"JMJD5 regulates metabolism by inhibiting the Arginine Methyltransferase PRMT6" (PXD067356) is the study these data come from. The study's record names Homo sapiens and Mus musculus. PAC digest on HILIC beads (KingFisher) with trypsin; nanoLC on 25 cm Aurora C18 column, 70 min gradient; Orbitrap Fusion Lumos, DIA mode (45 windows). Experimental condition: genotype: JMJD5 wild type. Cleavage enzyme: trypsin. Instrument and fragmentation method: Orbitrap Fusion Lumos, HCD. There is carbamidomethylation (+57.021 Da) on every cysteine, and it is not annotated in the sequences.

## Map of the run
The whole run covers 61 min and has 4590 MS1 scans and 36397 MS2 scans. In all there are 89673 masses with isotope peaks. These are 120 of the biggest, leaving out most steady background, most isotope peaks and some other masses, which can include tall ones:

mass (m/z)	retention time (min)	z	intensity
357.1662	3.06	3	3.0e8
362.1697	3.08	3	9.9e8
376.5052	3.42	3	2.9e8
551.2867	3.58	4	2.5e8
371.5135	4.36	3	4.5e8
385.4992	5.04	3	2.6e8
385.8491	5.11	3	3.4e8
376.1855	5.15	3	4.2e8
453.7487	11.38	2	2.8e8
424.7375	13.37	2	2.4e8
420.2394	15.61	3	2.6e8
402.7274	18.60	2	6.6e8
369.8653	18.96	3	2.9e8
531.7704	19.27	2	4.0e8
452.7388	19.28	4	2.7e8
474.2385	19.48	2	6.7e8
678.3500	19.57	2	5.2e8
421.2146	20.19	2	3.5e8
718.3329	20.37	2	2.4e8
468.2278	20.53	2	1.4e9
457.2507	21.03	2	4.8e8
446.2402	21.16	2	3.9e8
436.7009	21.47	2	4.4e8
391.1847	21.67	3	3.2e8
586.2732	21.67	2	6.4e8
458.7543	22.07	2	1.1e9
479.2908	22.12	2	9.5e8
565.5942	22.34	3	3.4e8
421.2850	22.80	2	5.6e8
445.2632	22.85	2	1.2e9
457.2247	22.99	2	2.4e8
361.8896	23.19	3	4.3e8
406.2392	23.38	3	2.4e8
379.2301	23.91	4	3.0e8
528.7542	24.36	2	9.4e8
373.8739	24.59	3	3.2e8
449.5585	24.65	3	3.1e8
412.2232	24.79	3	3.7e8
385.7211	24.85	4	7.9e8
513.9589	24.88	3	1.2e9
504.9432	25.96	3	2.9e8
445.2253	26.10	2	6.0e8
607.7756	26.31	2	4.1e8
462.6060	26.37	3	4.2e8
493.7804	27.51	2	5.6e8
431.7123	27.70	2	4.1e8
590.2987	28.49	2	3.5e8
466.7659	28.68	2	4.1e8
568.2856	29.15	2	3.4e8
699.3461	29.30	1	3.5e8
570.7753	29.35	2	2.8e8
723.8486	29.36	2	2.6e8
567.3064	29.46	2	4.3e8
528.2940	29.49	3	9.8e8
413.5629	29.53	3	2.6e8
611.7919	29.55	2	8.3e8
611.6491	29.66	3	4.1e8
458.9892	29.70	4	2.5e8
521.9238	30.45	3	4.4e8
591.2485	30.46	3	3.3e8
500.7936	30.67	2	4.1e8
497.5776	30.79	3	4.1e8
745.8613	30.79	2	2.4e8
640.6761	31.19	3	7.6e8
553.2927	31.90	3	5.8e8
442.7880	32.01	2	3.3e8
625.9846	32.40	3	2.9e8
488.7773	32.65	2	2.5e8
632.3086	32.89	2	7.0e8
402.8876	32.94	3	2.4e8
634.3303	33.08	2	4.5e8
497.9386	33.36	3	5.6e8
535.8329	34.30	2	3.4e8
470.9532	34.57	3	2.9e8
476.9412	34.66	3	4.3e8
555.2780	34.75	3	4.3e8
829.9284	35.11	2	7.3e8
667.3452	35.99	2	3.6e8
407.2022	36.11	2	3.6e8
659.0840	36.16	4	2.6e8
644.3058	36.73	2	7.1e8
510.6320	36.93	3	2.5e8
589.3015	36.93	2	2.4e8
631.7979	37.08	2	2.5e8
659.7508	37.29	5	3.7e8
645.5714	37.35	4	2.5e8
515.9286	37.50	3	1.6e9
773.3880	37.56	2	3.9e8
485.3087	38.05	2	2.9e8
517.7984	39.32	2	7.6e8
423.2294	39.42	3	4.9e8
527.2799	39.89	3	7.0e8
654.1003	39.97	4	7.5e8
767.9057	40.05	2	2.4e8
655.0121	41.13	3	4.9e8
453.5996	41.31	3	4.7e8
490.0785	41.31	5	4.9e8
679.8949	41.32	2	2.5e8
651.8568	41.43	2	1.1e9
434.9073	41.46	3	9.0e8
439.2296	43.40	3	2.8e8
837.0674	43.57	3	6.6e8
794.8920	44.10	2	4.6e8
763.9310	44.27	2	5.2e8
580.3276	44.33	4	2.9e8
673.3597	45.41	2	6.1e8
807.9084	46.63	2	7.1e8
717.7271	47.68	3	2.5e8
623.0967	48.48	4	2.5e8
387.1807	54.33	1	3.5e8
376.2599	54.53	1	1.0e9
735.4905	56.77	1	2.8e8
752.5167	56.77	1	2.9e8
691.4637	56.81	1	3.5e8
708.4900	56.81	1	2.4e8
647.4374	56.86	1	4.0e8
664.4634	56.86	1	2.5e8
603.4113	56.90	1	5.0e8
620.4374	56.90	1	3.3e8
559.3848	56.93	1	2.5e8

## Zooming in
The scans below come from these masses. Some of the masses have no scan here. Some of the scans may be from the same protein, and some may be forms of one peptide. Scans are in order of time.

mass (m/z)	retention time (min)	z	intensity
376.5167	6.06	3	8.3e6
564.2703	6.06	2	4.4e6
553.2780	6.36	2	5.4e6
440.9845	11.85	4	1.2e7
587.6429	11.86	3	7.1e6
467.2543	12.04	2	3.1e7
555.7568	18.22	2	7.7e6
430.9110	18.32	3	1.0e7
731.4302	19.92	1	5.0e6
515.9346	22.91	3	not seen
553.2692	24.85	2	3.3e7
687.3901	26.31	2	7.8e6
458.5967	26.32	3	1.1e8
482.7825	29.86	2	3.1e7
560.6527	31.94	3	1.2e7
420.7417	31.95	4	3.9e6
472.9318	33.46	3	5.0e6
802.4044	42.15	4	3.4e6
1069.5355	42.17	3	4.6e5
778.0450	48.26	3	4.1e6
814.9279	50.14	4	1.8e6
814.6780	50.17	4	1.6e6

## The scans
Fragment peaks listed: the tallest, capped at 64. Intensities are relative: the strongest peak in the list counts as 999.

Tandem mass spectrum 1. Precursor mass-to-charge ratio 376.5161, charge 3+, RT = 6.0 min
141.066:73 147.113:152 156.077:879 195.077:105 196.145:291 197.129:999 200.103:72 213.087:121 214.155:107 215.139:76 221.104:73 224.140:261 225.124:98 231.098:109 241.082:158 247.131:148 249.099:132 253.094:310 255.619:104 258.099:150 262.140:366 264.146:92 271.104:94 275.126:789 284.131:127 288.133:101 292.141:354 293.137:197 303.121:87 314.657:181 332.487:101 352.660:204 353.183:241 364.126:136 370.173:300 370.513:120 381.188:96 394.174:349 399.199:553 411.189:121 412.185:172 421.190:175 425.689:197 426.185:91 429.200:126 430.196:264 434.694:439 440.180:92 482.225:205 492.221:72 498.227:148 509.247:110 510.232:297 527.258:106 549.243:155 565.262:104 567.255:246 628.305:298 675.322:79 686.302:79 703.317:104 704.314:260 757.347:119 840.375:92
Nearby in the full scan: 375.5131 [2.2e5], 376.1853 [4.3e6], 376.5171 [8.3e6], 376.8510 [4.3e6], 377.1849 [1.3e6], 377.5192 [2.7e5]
Proposed sequence: QLEETQHDK [0.99]
Protein: Liprin-alpha-1 (PPFIA1, Q13136)
Annotated peaks:
141.066 73 ?
147.113 152 y1
156.077 879 ?
195.077 105 ?
196.145 291 ?
197.129 999 ?
200.103 72 y3(2+)
213.087 121 ?
214.155 107 a2
215.139 76 ?
221.104 73 ?
224.140 261 b2-H2O
225.124 98 b2-NH3
231.098 109 ?
241.082 158 ?
247.131 148 ?
249.099 132 ?
253.094 310 ?
255.619 104 y4-NH3(2+)
258.099 150 ?
262.140 366 y2
264.146 92 ?
271.104 94 ?
275.126 789 ?
284.131 127 ?
288.133 101 ?
292.141 354 ?
293.137 197 ?
303.121 87 ?
314.657 181 y5(2+)
332.487 101 ?
352.660 204 ?
353.183 241 b3-H2O
364.126 136 ?
370.173 300 y6-H2O(2+)
370.513 120 precursor-H2O(3+)
381.188 96 y3-H2O
394.174 349 ?
399.199 553 y3
411.189 121 ?
412.185 172 ?
421.190 175 ?
425.689 197 ?
426.185 91 ?
429.200 126 ?
430.196 264 ?
434.694 439 y7-H2O(2+)
440.180 92 ?
482.225 205 b4-H2O
492.221 72 ?
498.227 148 ?
509.247 110 y4-H2O
510.232 297 y4-NH3
527.258 106 y4
549.243 155 ?
565.262 104 ?
567.255 246 ?
628.305 298 y5
675.322 79 ?
686.302 79 ?
703.317 104 ?
704.314 260 ?
757.347 119 y6
840.375 92 ?

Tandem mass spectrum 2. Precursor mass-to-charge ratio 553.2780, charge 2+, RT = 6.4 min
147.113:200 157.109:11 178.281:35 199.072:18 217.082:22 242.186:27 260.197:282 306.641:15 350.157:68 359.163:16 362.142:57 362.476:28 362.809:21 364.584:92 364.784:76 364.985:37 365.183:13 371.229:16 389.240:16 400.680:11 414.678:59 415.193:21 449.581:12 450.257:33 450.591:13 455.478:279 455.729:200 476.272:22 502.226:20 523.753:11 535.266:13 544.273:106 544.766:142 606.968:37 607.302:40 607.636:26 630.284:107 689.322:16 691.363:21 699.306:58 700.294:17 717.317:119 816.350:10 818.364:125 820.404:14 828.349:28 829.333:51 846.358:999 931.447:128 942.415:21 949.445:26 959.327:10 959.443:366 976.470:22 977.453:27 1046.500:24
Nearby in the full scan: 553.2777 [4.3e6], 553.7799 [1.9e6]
Proposed sequence: REESQSEIK [0.99]
Protein: Liprin-alpha-1 (PPFIA1, Q13136)
Annotated peaks:
147.113 200 y1
157.109 11 ?
178.281 35 ?
199.072 18 int ES-H2O
217.082 22 int ES
242.186 27 y2-H2O
260.197 282 y2
306.641 15 b5-H2O(2+)
350.157 68 b6-H2O(2+)
359.163 16 b6(2+)
362.142 57 ?
362.476 28 ?
362.809 21 ?
364.584 92 ?
364.784 76 ?
364.985 37 ?
365.183 13 ?
371.229 16 y3-H2O
389.240 16 y3
400.680 11 ?
414.678 59 b7-H2O(2+)
415.193 21 b3
449.581 12 ?
450.257 33 ?
450.591 13 ?
455.478 279 ?
455.729 200 ?
476.272 22 y4
502.226 20 b4
523.753 11 ?
535.266 13 ?
544.273 106 precursor-H2O(2+)
544.766 142 precursor-NH3(2+)
606.968 37 ?
607.302 40 ?
607.636 26 ?
630.284 107 b5
689.322 16 a6
691.363 21 y6
699.306 58 b6-H2O
700.294 17 b6-NH3
717.317 119 b6
816.350 10 ?
818.364 125 a7
820.404 14 y7
828.349 28 b7-H2O
829.333 51 b7-NH3
846.358 999 b7
931.447 128 a8
942.415 21 b8-NH3
949.445 26 y8
959.327 10 ?
959.443 366 b8
976.470 22 ?
977.453 27 ?
1046.500 24 ?

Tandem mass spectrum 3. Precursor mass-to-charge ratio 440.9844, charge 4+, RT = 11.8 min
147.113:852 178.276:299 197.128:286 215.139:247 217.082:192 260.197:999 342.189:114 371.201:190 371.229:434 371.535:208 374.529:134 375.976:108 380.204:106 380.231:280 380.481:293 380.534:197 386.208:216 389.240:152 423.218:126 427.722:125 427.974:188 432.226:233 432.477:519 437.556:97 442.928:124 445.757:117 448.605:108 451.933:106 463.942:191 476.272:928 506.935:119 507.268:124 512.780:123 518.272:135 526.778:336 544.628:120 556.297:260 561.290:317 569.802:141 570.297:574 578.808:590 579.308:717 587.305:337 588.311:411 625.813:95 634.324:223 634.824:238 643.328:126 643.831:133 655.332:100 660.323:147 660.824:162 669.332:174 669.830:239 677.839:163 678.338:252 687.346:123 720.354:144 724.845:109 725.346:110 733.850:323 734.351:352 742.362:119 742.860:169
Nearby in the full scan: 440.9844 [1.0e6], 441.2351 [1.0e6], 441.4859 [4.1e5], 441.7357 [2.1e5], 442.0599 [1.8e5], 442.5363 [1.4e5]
Compared with scan 2, this peptide measures about 655.37 Da heavier. Recurring here: that scan's y1, y2, y3 and y4.
Proposed sequence: ELERKREESQSEIK [0.99]
Protein: Liprin-alpha-1 (PPFIA1, Q13136)
Annotated peaks:
147.113 852 y1
178.276 299 ?
197.128 286 ?
215.139 247 a2
217.082 192 int ES
260.197 999 y2
342.189 114 ?
371.201 190 ?
371.229 434 y3-H2O
371.535 208 ?
374.529 134 ?
375.976 108 ?
380.204 106 ?
380.231 280 ?
380.481 293 ?
380.534 197 ?
386.208 216 ?
389.240 152 y3
423.218 126 ?
427.722 125 ?
427.974 188 ?
432.226 233 ?
432.477 519 ?
437.556 97 ?
442.928 124 ?
445.757 117 ?
448.605 108 ?
451.933 106 ?
463.942 191 ?
476.272 928 y4
506.935 119 y12(3+)
507.268 124 y12(3+) M+1
512.780 123 ?
518.272 135 ?
526.778 336 b8-H2O(2+)
544.628 120 y13(3+)
556.297 260 ?
561.290 317 ?
569.802 141 ?
570.297 574 b9-H2O(2+)
578.808 590 ?
579.308 717 ?
587.305 337 y5-NH3
588.311 411 ?
625.813 95 ?
634.324 223 b10-H2O(2+)
634.824 238 b10-H2O(2+) M+1
643.328 126 b10(2+)
643.831 133 b10(2+) M+1
655.332 100 ?
660.323 147 ?
660.824 162 ?
669.332 174 ?
669.830 239 ?
677.839 163 b11-H2O(2+)
678.338 252 b11-NH3(2+)
687.346 123 ?
720.354 144 ?
724.845 109 ?
725.346 110 ?
733.850 323 ?
734.351 352 ?
742.362 119 b12-H2O(2+)
742.860 169 b12-NH3(2+)

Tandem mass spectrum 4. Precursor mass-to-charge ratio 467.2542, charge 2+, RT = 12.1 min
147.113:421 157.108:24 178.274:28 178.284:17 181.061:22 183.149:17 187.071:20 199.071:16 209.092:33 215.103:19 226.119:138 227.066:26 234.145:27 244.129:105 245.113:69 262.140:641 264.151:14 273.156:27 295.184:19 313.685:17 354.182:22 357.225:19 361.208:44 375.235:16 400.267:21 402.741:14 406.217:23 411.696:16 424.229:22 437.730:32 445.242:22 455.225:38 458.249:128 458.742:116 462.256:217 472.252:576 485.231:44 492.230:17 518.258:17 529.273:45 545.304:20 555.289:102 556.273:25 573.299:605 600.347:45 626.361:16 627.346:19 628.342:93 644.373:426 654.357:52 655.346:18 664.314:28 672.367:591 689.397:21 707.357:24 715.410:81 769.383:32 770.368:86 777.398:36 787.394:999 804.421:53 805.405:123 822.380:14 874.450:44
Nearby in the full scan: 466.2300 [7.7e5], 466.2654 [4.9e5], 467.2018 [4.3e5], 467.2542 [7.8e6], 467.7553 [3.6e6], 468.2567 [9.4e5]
Proposed sequence: RLSDTVDK [0.99]
Protein: Liprin-alpha-1 (PPFIA1, Q13136)
Annotated peaks:
147.113 421 y1
157.108 24 ?
178.274 28 ?
178.284 17 ?
181.061 22 ?
183.149 17 ?
187.071 20 ?
199.071 16 ?
209.092 33 ?
215.103 19 int VD
226.119 138 ?
227.066 26 ?
234.145 27 ?
244.129 105 y2-H2O
245.113 69 y2-NH3
262.140 641 y2
264.151 14 ?
273.156 27 ?
295.184 19 ?
313.685 17 ?
354.182 22 ?
357.225 19 b3
361.208 44 y3
375.235 16 ?
400.267 21 ?
402.741 14 ?
406.217 23 ?
411.696 16 ?
424.229 22 ?
437.730 32 ?
445.242 22 ?
455.225 38 b4-NH3
458.249 128 precursor-H2O(2+)
458.742 116 precursor-NH3(2+)
462.256 217 y4
472.252 576 b4
485.231 44 ?
492.230 17 ?
518.258 17 ?
529.273 45 ?
545.304 20 a5
555.289 102 b5-H2O
556.273 25 b5-NH3
573.299 605 b5
600.347 45 ?
626.361 16 ?
627.346 19 ?
628.342 93 ?
644.373 426 a6
654.357 52 b6-H2O
655.346 18 b6-NH3
664.314 28 y6
672.367 591 b6
689.397 21 ?
707.357 24 ?
715.410 81 ?
769.383 32 b7-H2O
770.368 86 b7-NH3
777.398 36 y7
787.394 999 b7
804.421 53 ?
805.405 123 ?
822.380 14 ?
874.450 44 ?

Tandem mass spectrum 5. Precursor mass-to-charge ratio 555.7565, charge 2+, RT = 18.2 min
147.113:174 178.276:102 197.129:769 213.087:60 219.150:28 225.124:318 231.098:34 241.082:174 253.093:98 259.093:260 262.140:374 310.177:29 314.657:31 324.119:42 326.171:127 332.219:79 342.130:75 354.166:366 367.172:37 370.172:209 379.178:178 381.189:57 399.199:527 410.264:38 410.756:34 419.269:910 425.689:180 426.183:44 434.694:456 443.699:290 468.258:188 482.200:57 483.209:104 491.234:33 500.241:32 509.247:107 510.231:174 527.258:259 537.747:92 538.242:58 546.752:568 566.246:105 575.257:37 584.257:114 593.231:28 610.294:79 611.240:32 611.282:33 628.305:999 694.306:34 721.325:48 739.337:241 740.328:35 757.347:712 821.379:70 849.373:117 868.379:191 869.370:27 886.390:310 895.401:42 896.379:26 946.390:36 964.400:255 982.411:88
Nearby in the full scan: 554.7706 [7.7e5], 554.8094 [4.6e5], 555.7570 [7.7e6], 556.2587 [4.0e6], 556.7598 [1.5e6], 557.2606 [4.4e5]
Against scan 1, the neutral mass is about 17.03 Da lighter. Recurring here: that scan's y1, y2, y3, y4, y5, y5(2+) and y6.
Proposed sequence: [-17.0265]-QLEETQHDK [0.99]
Protein: Liprin-alpha-1 (PPFIA1, Q13136)
Annotated peaks:
147.113 174 y1
178.276 102 ?
197.129 769 a2
213.087 60 int ET-H2O
219.150 28 ?
225.124 318 b2
231.098 34 int ET
241.082 174 int EE-H2O
253.093 98 int HD
259.093 260 int EE
262.140 374 y2
310.177 29 ?
314.657 31 y5(2+)
324.119 42 ?
326.171 127 a3
332.219 79 ?
342.130 75 ?
354.166 366 b3
367.172 37 int TQH
370.172 209 y6-H2O(2+)
379.178 178 y6(2+)
381.189 57 y3-H2O
399.199 527 y3
410.264 38 ?
410.756 34 ?
419.269 910 ?
425.689 180 ?
426.183 44 ?
434.694 456 y7-H2O(2+)
443.699 290 y7(2+)
468.258 188 ?
482.200 57 int TQHD
483.209 104 b4
491.234 33 y8-H2O(2+)
500.241 32 y8(2+)
509.247 107 y4-H2O
510.231 174 y4-NH3
527.258 259 y4
537.747 92 ?
538.242 58 ?
546.752 568 precursor-H2O(2+)
566.246 105 b5-H2O
575.257 37 ?
584.257 114 b5
593.231 28 ?
610.294 79 y5-H2O
611.240 32 ?
611.282 33 y5-NH3
628.305 999 y5
694.306 34 b6-H2O
721.325 48 ?
739.337 241 y6-H2O
740.328 35 y6-NH3
757.347 712 y6
821.379 70 a7
849.373 117 b7
868.379 191 y7-H2O
869.370 27 y7-NH3
886.390 310 y7
895.401 42 ?
896.379 26 ?
946.390 36 b8-H2O
964.400 255 b8
982.411 88 ?

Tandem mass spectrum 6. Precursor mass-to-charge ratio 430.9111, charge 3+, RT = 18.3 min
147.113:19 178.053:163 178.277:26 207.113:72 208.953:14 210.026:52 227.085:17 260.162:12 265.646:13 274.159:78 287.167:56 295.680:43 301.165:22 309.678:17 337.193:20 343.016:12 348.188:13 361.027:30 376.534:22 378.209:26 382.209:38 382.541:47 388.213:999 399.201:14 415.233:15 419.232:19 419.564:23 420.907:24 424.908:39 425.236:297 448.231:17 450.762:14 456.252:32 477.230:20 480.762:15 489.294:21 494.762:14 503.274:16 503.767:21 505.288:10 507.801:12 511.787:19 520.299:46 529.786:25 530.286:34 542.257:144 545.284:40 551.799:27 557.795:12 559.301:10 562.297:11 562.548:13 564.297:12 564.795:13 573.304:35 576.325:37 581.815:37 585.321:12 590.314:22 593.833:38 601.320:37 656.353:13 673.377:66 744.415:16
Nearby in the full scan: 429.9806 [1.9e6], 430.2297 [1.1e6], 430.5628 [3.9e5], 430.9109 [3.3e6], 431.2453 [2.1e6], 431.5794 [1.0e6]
Proposed sequence: SFRRAPSWRK [0.99]
Protein: Liprin-alpha-1 (PPFIA1, Q13136)
Annotated peaks:
147.113 19 y1
178.053 163 ?
178.277 26 ?
207.113 72 a2
208.953 14 ?
210.026 52 ?
227.085 17 ?
260.162 12 ?
265.646 13 b4-NH3(2+)
274.159 78 b4(2+)
287.167 56 ?
295.680 43 ?
301.165 22 b5-NH3(2+)
309.678 17 b5(2+)
337.193 20 y5(2+)
343.016 12 ?
348.188 13 ?
361.027 30 ?
376.534 22 ?
378.209 26 ?
382.209 38 ?
382.541 47 ?
388.213 999 ?
399.201 14 ?
415.233 15 ?
419.232 19 ?
419.564 23 ?
420.907 24 ?
424.908 39 precursor-H2O(3+)
425.236 297 precursor-NH3(3+)
448.231 17 ?
450.762 14 y7(2+)
456.252 32 ?
477.230 20 ?
480.762 15 ?
489.294 21 y3
494.762 14 b8(2+)
503.274 16 ?
503.767 21 ?
505.288 10 ?
507.801 12 ?
511.787 19 ?
520.299 46 y8-NH3(2+)
529.786 25 ?
530.286 34 b4-NH3
542.257 144 ?
545.284 40 ?
551.799 27 ?
557.795 12 ?
559.301 10 y4-NH3
562.297 11 ?
562.548 13 ?
564.297 12 b9-NH3(2+)
564.795 13 b9-NH3(2+) M+1
573.304 35 ?
576.325 37 y4
581.815 37 ?
585.321 12 ?
590.314 22 ?
593.833 38 y9-NH3(2+)
601.320 37 b5-NH3
656.353 13 y5-NH3
673.377 66 y5
744.415 16 y6

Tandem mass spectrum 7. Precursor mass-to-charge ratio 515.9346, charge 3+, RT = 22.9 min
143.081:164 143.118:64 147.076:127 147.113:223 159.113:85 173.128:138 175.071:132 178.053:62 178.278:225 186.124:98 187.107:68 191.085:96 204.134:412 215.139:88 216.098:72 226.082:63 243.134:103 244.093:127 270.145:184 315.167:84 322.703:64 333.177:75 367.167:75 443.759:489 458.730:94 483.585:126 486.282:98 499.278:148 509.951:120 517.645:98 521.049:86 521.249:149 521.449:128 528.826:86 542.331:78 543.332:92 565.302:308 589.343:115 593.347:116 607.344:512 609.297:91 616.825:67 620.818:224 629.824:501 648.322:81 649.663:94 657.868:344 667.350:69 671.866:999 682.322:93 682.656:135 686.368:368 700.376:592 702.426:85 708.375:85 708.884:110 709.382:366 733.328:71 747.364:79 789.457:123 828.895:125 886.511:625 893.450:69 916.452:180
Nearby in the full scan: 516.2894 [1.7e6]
Proposed sequence: SSLENEPSLGRTQK [0.99]
Protein: N-acetyltransferase ESCO2 (ESCO2, Q56NI9)
Annotated peaks:
143.081 164 ?
143.118 64 ?
147.076 127 a2
147.113 223 y1
159.113 85 ?
173.128 138 ?
175.071 132 b2
178.053 62 ?
178.278 225 ?
186.124 98 ?
187.107 68 ?
191.085 96 ?
204.134 412 ?
215.139 88 ?
216.098 72 ?
226.082 63 ?
243.134 103 ?
244.093 127 ?
270.145 184 b3-H2O
315.167 84 ?
322.703 64 ?
333.177 75 ?
367.167 75 ?
443.759 489 y8(2+)
458.730 94 ?
483.585 126 ?
486.282 98 ?
499.278 148 y9-H2O(2+)
509.951 120 ?
517.645 98 ?
521.049 86 ?
521.249 149 ?
521.449 128 ?
528.826 86 ?
542.331 78 ?
543.332 92 ?
565.302 308 y10(2+)
589.343 115 y5
593.347 116 ?
607.344 512 ?
609.297 91 ?
616.825 67 ?
620.818 224 y11-H2O(2+)
629.824 501 y11(2+)
648.322 81 ?
649.663 94 ?
657.868 344 ?
667.350 69 ?
671.866 999 ?
682.322 93 ?
682.656 135 ?
686.368 368 y12(2+)
700.376 592 ?
702.426 85 y6
708.375 85 ?
708.884 110 ?
709.382 366 ?
733.328 71 ?
747.364 79 ?
789.457 123 y7
828.895 125 ?
886.511 625 y8
893.450 69 ?
916.452 180 ?

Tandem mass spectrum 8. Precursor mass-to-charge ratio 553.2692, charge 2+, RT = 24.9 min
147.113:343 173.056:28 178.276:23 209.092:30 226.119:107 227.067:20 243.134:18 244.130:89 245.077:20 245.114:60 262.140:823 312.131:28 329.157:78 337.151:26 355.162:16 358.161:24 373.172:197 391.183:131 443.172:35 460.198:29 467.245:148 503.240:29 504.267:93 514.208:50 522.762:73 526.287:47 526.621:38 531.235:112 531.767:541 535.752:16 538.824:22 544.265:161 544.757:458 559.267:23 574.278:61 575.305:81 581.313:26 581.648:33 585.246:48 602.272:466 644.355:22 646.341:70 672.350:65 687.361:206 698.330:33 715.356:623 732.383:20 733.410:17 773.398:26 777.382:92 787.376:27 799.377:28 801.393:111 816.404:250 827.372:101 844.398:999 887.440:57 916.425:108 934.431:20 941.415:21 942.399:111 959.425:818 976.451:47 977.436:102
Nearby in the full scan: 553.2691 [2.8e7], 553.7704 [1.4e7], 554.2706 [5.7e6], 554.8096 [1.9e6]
Proposed sequence: [+43.0058]-ERMAALEDK [0.90]
Protein: Liprin-alpha-1 (PPFIA1, Q13136)
Annotated peaks:
147.113 343 y1
173.056 28 b1
178.276 23 ?
209.092 30 ?
226.119 107 ?
227.067 20 int ED-H2O
243.134 18 int LE
244.130 89 y2-H2O
245.077 20 int ED
245.114 60 y2-NH3
262.140 823 y2
312.131 28 b2-NH3
329.157 78 b2
337.151 26 ?
355.162 16 ?
358.161 24 int LED
373.172 197 y3-H2O
391.183 131 y3
443.172 35 b3-NH3
460.198 29 b3
467.245 148 y8(2+)
503.240 29 a4
504.267 93 y4
514.208 50 b4-NH3
522.762 73 ?
526.287 47 ?
526.621 38 ?
531.235 112 b4
531.767 541 ?
535.752 16 ?
538.824 22 ?
544.265 161 precursor-H2O(2+)
544.757 458 precursor-NH3(2+)
559.267 23 ?
574.278 61 a5
575.305 81 y5
581.313 26 ?
581.648 33 ?
585.246 48 b5-NH3
602.272 466 b5
644.355 22 ?
646.341 70 y6
672.350 65 ?
687.361 206 a6
698.330 33 b6-NH3
715.356 623 b6
732.383 20 ?
733.410 17 ?
773.398 26 ?
777.382 92 y7
787.376 27 ?
799.377 28 ?
801.393 111 ?
816.404 250 a7
827.372 101 b7-NH3
844.398 999 b7
887.440 57 ?
916.425 108 ?
934.431 20 ?
941.415 21 b8-H2O
942.399 111 b8-NH3
959.425 818 b8
976.451 47 ?
977.436 102 ?

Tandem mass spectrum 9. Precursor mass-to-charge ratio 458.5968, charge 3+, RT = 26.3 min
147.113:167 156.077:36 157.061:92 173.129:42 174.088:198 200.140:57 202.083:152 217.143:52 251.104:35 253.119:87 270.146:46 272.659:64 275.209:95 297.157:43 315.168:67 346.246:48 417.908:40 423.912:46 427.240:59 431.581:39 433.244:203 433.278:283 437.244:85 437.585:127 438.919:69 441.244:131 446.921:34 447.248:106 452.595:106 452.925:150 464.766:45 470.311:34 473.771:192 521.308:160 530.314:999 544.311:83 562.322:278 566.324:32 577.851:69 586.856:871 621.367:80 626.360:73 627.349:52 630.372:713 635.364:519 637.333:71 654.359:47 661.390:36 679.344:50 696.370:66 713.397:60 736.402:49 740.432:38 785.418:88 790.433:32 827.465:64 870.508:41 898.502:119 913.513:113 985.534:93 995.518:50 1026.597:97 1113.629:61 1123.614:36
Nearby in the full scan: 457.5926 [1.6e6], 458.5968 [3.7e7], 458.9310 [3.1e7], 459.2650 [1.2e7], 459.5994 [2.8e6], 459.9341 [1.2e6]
Proposed sequence: NSLLREVESAKK [0.99]
Protein: Liprin-alpha-1 (PPFIA1, Q13136)
Annotated peaks:
147.113 167 y1
156.077 36 ?
157.061 92 ?
173.129 42 ?
174.088 198 a2
200.140 57 int AK
202.083 152 b2
217.143 52 y4(2+)
251.104 35 ?
253.119 87 ?
270.146 46 ?
272.659 64 y5-H2O(2+)
275.209 95 y2
297.157 43 b3-H2O
315.168 67 b3
346.246 48 y3
417.908 40 ?
423.912 46 ?
427.240 59 ?
431.581 39 ?
433.244 203 ?
433.278 283 y4
437.244 85 ?
437.585 127 ?
438.919 69 ?
441.244 131 ?
446.921 34 ?
447.248 106 ?
452.595 106 precursor-H2O(3+)
452.925 150 precursor-NH3(3+)
464.766 45 y8-H2O(2+)
470.311 34 int SLLR
473.771 192 y8(2+)
521.308 160 y9-H2O(2+)
530.314 999 y9(2+)
544.311 83 y5-H2O
562.322 278 y5
566.324 32 ?
577.851 69 y10-H2O(2+)
586.856 871 y10(2+)
621.367 80 y11-H2O(2+)
626.360 73 ?
627.349 52 ?
630.372 713 y11(2+)
635.364 519 ?
637.333 71 ?
654.359 47 ?
661.390 36 y6
679.344 50 ?
696.370 66 b6-NH3
713.397 60 b6
736.402 49 ?
740.432 38 ?
785.418 88 ?
790.433 32 y7
827.465 64 ?
870.508 41 ?
898.502 119 ?
913.513 113 ?
985.534 93 ?
995.518 50 ?
1026.597 97 ?
1113.629 61 ?
1123.614 36 ?

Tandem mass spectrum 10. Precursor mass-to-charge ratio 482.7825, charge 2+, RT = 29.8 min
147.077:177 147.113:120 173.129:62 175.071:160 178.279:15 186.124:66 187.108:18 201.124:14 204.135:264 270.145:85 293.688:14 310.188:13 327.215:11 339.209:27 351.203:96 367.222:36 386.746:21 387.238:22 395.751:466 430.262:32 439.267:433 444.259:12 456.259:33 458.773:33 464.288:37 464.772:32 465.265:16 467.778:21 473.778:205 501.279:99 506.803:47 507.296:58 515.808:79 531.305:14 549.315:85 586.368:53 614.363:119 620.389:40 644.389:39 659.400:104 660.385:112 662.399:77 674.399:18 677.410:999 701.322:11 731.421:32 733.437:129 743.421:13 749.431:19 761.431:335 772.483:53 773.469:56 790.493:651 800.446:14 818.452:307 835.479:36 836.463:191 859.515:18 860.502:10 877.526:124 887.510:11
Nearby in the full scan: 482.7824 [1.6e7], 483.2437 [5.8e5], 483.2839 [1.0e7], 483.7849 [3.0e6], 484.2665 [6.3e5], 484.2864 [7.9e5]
Proposed sequence: SSIGRLFGK [0.99]
Protein: Liprin-alpha-1 (PPFIA1, Q13136) (or a close relative)
Annotated peaks:
147.077 177 a2
147.113 120 y1
173.129 62 int SI-CO
175.071 160 b2
178.279 15 ?
186.124 66 y2-H2O
187.108 18 y2-NH3
201.124 14 int SI
204.135 264 y2
270.145 85 b3-H2O
293.688 14 ?
310.188 13 ?
327.215 11 int IGR
339.209 27 y6(2+)
351.203 96 y3
367.222 36 ?
386.746 21 ?
387.238 22 y7-NH3(2+)
395.751 466 y7(2+)
430.262 32 y8-H2O(2+)
439.267 433 y8(2+)
444.259 12 ?
456.259 33 ?
458.773 33 ?
464.288 37 y4
464.772 32 ?
465.265 16 ?
467.778 21 ?
473.778 205 precursor-H2O(2+)
501.279 99 b5
506.803 47 ?
507.296 58 ?
515.808 79 ?
531.305 14 ?
549.315 85 ?
586.368 53 a6
614.363 119 b6
620.389 40 y5
644.389 39 ?
659.400 104 ?
660.385 112 y6-NH3
662.399 77 ?
674.399 18 ?
677.410 999 y6
701.322 11 ?
731.421 32 ?
733.437 129 a7
743.421 13 b7-H2O
749.431 19 ?
761.431 335 b7
772.483 53 ?
773.469 56 y7-NH3
790.493 651 y7
800.446 14 b8-H2O
818.452 307 b8
835.479 36 ?
836.463 191 ?
859.515 18 y8-H2O
860.502 10 y8-NH3
877.526 124 y8
887.510 11 ?

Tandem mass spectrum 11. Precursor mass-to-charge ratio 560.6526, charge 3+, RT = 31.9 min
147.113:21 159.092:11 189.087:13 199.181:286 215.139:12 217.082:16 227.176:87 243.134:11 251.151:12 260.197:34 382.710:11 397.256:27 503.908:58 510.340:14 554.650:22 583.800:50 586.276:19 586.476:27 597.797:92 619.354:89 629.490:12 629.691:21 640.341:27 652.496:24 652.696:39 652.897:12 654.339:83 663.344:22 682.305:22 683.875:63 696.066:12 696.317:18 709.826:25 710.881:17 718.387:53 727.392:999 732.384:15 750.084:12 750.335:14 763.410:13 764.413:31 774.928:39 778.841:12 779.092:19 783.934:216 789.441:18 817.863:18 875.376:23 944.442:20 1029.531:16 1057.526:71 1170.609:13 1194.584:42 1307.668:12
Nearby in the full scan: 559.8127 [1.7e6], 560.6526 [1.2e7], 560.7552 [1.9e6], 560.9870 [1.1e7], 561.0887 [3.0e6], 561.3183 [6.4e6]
Proposed sequence: LLSESNERLQLHLK [0.99]
Protein: Liprin-alpha-1 (PPFIA1, Q13136) (or a close relative)
Annotated peaks:
147.113 21 y1
159.092 11 ?
189.087 13 int SE-CO
199.181 286 a2
215.139 12 ?
217.082 16 int SE
227.176 87 b2
243.134 11 ?
251.151 12 int LH
260.197 34 y2
382.710 11 ?
397.256 27 y3
503.908 58 ?
510.340 14 y4
554.650 22 precursor-H2O(3+)
583.800 50 ?
586.276 19 ?
586.476 27 ?
597.797 92 ?
619.354 89 y10(2+)
629.490 12 ?
629.691 21 ?
640.341 27 ?
652.496 24 ?
652.696 39 ?
652.897 12 ?
654.339 83 ?
663.344 22 ?
682.305 22 ?
683.875 63 y11(2+)
696.066 12 ?
696.317 18 ?
709.826 25 ?
710.881 17 b12(2+)
718.387 53 y12-H2O(2+)
727.392 999 y12(2+)
732.384 15 ?
750.084 12 ?
750.335 14 ?
763.410 13 ?
764.413 31 ?
774.928 39 y13-H2O(2+)
778.841 12 ?
779.092 19 ?
783.934 216 y13(2+)
789.441 18 ?
817.863 18 ?
875.376 23 ?
944.442 20 ?
1029.531 16 ?
1057.526 71 ?
1170.609 13 b10
1194.584 42 ?
1307.668 12 ?

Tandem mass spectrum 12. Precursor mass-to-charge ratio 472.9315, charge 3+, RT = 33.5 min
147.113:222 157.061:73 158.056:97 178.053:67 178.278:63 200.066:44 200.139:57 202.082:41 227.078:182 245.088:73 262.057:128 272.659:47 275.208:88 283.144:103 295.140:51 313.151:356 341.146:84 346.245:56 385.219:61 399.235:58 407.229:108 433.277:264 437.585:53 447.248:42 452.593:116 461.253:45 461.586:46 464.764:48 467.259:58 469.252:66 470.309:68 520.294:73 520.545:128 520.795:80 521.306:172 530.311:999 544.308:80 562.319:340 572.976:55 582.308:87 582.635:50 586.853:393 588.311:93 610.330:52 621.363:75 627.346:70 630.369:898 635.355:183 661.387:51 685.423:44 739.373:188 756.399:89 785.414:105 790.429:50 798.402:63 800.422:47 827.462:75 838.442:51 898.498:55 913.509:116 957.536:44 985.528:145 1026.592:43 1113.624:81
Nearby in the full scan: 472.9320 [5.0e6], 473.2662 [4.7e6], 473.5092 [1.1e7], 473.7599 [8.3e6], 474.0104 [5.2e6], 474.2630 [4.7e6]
Compared with scan 9, the neutral mass is about 43.00 Da heavier. Recurring here: scan 9's y3, y4, y5, y6, y7, y9(2+), y10(2+) and y11(2+). Moved by the same mass: that scan's b2 to 245.088, b6 to 756.399.
Proposed sequence: [+43.0058]-NSLLREVESAKK [0.90]
Protein: Liprin-alpha-1 (PPFIA1, Q13136)
Annotated peaks:
147.113 222 y1
157.061 73 ?
158.056 97 b1
178.053 67 ?
178.278 63 ?
200.066 44 ?
200.139 57 int AK
202.082 41 ?
227.078 182 b2-H2O
245.088 73 b2
262.057 128 ?
272.659 47 y5-H2O(2+)
275.208 88 y2
283.144 103 ?
295.140 51 ?
313.151 356 ?
341.146 84 b3-NH3
346.245 56 y3
385.219 61 int REV
399.235 58 int LRE
407.229 108 ?
433.277 264 y4
437.585 53 ?
447.248 42 ?
452.593 116 ?
461.253 45 ?
461.586 46 ?
464.764 48 y8-H2O(2+)
467.259 58 precursor-NH3(3+)
469.252 66 ?
470.309 68 int SLLR
520.294 73 ?
520.545 128 ?
520.795 80 ?
521.306 172 y9-H2O(2+)
530.311 999 y9(2+)
544.308 80 y5-H2O
562.319 340 y5
572.976 55 ?
582.308 87 ?
582.635 50 ?
586.853 393 y10(2+)
588.311 93 ?
610.330 52 b5-NH3
621.363 75 y11-H2O(2+)
627.346 70 ?
630.369 898 y11(2+)
635.355 183 ?
661.387 51 y6
685.423 44 ?
739.373 188 b6-NH3
756.399 89 b6
785.414 105 ?
790.429 50 y7
798.402 63 ?
800.422 47 ?
827.462 75 ?
838.442 51 b7-NH3
898.498 55 ?
913.509 116 ?
957.536 44 ?
985.528 145 ?
1026.592 43 ?
1113.624 81 ?

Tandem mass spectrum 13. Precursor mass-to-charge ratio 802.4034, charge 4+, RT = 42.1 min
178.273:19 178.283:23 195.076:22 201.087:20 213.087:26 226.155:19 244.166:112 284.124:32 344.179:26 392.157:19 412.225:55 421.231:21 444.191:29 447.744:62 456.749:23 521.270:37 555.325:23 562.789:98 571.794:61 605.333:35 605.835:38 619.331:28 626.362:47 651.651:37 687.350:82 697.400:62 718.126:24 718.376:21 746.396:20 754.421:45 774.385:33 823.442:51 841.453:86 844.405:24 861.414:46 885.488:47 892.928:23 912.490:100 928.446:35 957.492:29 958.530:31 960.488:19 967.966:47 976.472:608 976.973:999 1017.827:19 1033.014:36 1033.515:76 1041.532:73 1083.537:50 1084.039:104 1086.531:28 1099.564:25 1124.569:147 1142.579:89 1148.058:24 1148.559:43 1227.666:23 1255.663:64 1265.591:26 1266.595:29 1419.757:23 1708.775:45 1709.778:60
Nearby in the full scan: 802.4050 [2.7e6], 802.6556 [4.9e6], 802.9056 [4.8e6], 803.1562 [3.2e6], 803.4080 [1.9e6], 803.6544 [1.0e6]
Proposed sequence: DIRGLAAGSAETLPANFRVTSSMSSPSMQPK [0.90]
Protein: Liprin-alpha-1 (PPFIA1, Q13136)
Annotated peaks:
178.273 19 ?
178.283 23 ?
195.076 22 ?
201.087 20 int AE
213.087 26 ?
226.155 19 y2-H2O
244.166 112 y2
284.124 32 ?
344.179 26 y6(2+)
392.157 19 ?
412.225 55 b9-H2O(2+)
421.231 21 b9(2+)
444.191 29 int PSMQ
447.744 62 b10-H2O(2+)
456.749 23 b10(2+)
521.270 37 b11(2+)
555.325 23 b5
562.789 98 b12-H2O(2+)
571.794 61 b12(2+)
605.333 35 ?
605.835 38 ?
619.331 28 b13-H2O(2+)
626.362 47 b6
651.651 37 ?
687.350 82 y6
697.400 62 b7
718.126 24 ?
718.376 21 ?
746.396 20 ?
754.421 45 b8
774.385 33 y7
823.442 51 b9-H2O
841.453 86 b9
844.405 24 ?
861.414 46 y8
885.488 47 ?
892.928 23 ?
912.490 100 b10
928.446 35 ?
957.492 29 ?
958.530 31 ?
960.488 19 ?
967.966 47 y18-NH3(2+)
976.472 608 y18(2+)
976.973 999 y18(2+) M+1
1017.827 19 ?
1033.014 36 y19(2+)
1033.515 76 y19(2+) M+1
1041.532 73 b11
1083.537 50 y20(2+)
1084.039 104 y20(2+) M+1
1086.531 28 ?
1099.564 25 b22-NH3(2+)
1124.569 147 b12-H2O
1142.579 89 b12
1148.058 24 y21(2+)
1148.559 43 y21(2+) M+1
1227.666 23 a13
1255.663 64 b13
1265.591 26 ?
1266.595 29 ?
1419.757 23 ?
1708.775 45 ?
1709.778 60 ?

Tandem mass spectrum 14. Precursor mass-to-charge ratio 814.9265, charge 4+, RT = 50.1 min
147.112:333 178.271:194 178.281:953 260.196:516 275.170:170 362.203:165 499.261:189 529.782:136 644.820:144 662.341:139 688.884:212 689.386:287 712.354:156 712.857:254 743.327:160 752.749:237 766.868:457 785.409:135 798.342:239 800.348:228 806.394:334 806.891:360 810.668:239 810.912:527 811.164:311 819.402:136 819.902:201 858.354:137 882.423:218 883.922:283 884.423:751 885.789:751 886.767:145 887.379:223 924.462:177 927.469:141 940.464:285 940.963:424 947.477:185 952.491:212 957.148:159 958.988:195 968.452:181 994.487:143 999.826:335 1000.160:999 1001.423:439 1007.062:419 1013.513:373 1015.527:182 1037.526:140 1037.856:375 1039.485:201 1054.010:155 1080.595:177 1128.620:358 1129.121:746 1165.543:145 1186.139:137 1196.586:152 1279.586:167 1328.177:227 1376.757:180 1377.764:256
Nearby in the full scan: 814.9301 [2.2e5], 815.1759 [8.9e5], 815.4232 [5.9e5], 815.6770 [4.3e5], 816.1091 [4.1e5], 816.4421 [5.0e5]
Proposed sequence: RGPGQ[+0.9840]ERLYPPGDVDEIPEWVHQLVIQK [0.75]
Protein: RNA demethylase ALKBH5 (ALKBH5, Q6P6C2), if the peptide is right
Annotated peaks:
147.112 333 y1
178.271 194 ?
178.281 953 ?
260.196 516 ?
275.170 170 y2
362.203 165 ?
499.261 189 ?
529.782 136 b9(2+)
644.820 144 ?
662.341 139 ?
688.884 212 y11(2+)
689.386 287 y11(2+) M+1
712.354 156 ?
712.857 254 b13(2+)
743.327 160 ?
752.749 237 ?
766.868 457 ?
785.409 135 ?
798.342 239 ?
800.348 228 ?
806.394 334 ?
806.891 360 ?
810.668 239 precursor-NH3(4+)
810.912 527 precursor-NH3(4+) M+1
811.164 311 precursor-NH3(4+) M+2
819.402 136 ?
819.902 201 b15(2+)
858.354 137 ?
882.423 218 ?
883.922 283 ?
884.423 751 b16(2+)
885.789 751 ?
886.767 145 ?
887.379 223 ?
924.462 177 ?
927.469 141 ?
940.464 285 ?
940.963 424 b17(2+)
947.477 185 ?
952.491 212 ?
957.148 159 b25(3+)
958.988 195 ?
968.452 181 ?
994.487 143 ?
999.826 335 ?
1000.160 999 ?
1001.423 439 ?
1007.062 419 ?
1013.513 373 ?
1015.527 182 ?
1037.526 140 b27(3+)
1037.856 375 b27(3+) M+1
1039.485 201 ?
1054.010 155 b19(2+)
1080.595 177 ?
1128.620 358 ?
1129.121 746 ?
1165.543 145 ?
1186.139 137 ?
1196.586 152 b21(2+)
1279.586 167 ?
1328.177 227 ?
1376.757 180 y11
1377.764 256 y11 M+1

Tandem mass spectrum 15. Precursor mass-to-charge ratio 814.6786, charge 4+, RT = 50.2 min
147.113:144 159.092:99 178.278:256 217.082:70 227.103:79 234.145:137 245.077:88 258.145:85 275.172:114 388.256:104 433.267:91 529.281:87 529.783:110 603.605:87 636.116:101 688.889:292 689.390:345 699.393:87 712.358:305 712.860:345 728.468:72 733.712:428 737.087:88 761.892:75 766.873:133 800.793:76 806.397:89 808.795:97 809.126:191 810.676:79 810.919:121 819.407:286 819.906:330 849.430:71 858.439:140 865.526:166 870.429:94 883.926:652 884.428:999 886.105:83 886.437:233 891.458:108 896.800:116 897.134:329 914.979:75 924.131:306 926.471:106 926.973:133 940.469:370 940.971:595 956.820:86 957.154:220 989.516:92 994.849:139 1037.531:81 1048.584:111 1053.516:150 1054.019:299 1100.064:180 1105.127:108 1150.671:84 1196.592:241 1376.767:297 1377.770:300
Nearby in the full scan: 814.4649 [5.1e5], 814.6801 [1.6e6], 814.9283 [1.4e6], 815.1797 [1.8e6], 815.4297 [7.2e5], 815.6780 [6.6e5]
Proposed sequence: RGPGQERLYPPGDVDEIPEWVHQLVIQK [0.90]
Protein: RNA demethylase ALKBH5 (ALKBH5, Q6P6C2)
Annotated peaks:
147.113 144 y1
159.092 99 imm(W)
178.278 256 ?
217.082 70 ?
227.103 79 ?
234.145 137 ?
245.077 88 ?
258.145 85 y2-NH3
275.172 114 y2
388.256 104 y3
433.267 91 y7(2+)
529.281 87 b9(2+)
529.783 110 b9(2+) M+1
603.605 87 ?
636.116 101 ?
688.889 292 y11(2+)
689.390 345 y11(2+) M+1
699.393 87 ?
712.358 305 b13(2+)
712.860 345 b13(2+) M+1
728.468 72 y6
733.712 428 ?
737.087 88 ?
761.892 75 b14(2+)
766.873 133 ?
800.793 76 ?
806.397 89 ?
808.795 97 ?
809.126 191 ?
810.676 79 ?
810.919 121 ?
819.407 286 b15(2+)
819.906 330 b15(2+) M+1
849.430 71 ?
858.439 140 ?
865.526 166 y7
870.429 94 ?
883.926 652 b16(2+)
884.428 999 b16(2+) M+1
886.105 83 b23(3+)
886.437 233 b23(3+) M+1
891.458 108 ?
896.800 116 ?
897.134 329 ?
914.979 75 ?
924.131 306 ?
926.471 106 ?
926.973 133 ?
940.469 370 b17(2+)
940.971 595 b17(2+) M+1
956.820 86 b25(3+)
957.154 220 b25(3+) M+1
989.516 92 ?
994.849 139 ?
1037.531 81 ?
1048.584 111 ?
1053.516 150 b19(2+)
1054.019 299 b19(2+) M+1
1100.064 180 ?
1105.127 108 ?
1150.671 84 y9
1196.592 241 ?
1376.767 297 y11
1377.770 300 y11 M+1

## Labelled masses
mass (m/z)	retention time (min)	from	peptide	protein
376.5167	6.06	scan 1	QLEETQHDK	PPFIA1
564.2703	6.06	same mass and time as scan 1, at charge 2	QLEETQHDK	PPFIA1
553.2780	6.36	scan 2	REESQSEIK	PPFIA1
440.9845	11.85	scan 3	ELERKREESQSEIK	PPFIA1
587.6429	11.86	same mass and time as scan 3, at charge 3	ELERKREESQSEIK	PPFIA1
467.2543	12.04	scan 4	RLSDTVDK	PPFIA1
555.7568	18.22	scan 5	[-17.0265]-QLEETQHDK	PPFIA1
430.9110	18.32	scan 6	SFRRAPSWRK	PPFIA1
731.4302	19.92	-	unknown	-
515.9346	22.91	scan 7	SSLENEPSLGRTQK	ESCO2
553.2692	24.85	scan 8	[+43.0058]-ERMAALEDK	PPFIA1
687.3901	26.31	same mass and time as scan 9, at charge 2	NSLLREVESAKK	PPFIA1
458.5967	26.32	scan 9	NSLLREVESAKK	PPFIA1
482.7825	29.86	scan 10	SSIGRLFGK	PPFIA1 (or a close relative)
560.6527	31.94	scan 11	LLSESNERLQLHLK	PPFIA1 (or a close relative)
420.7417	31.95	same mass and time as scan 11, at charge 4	LLSESNERLQLHLK	PPFIA1 (or a close relative)
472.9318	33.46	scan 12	[+43.0058]-NSLLREVESAKK	PPFIA1
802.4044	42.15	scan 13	DIRGLAAGSAETLPANFRVTSSMSSPSMQPK	PPFIA1
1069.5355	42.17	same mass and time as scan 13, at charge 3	DIRGLAAGSAETLPANFRVTSSMSSPSMQPK	PPFIA1
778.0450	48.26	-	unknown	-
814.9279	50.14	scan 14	RGPGQ[+0.9840]ERLYPPGDVDEIPEWVHQLVIQK (uncertain)	ALKBH5, if the peptide is right
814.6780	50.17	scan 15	RGPGQERLYPPGDVDEIPEWVHQLVIQK	ALKBH5

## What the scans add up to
- Scans 1, 2, 3, 4, 5, 6, 8, 9, 10, 11, 12 and 13: 10 peptides of Liprin-alpha-1 (PPFIA1, Q13136). These scans cover residues 446-497, 805-813, 1033-1046, 1133-1142 and 1148-1178 of its 1202 residues. 2 of the peptides could also come from a close relative.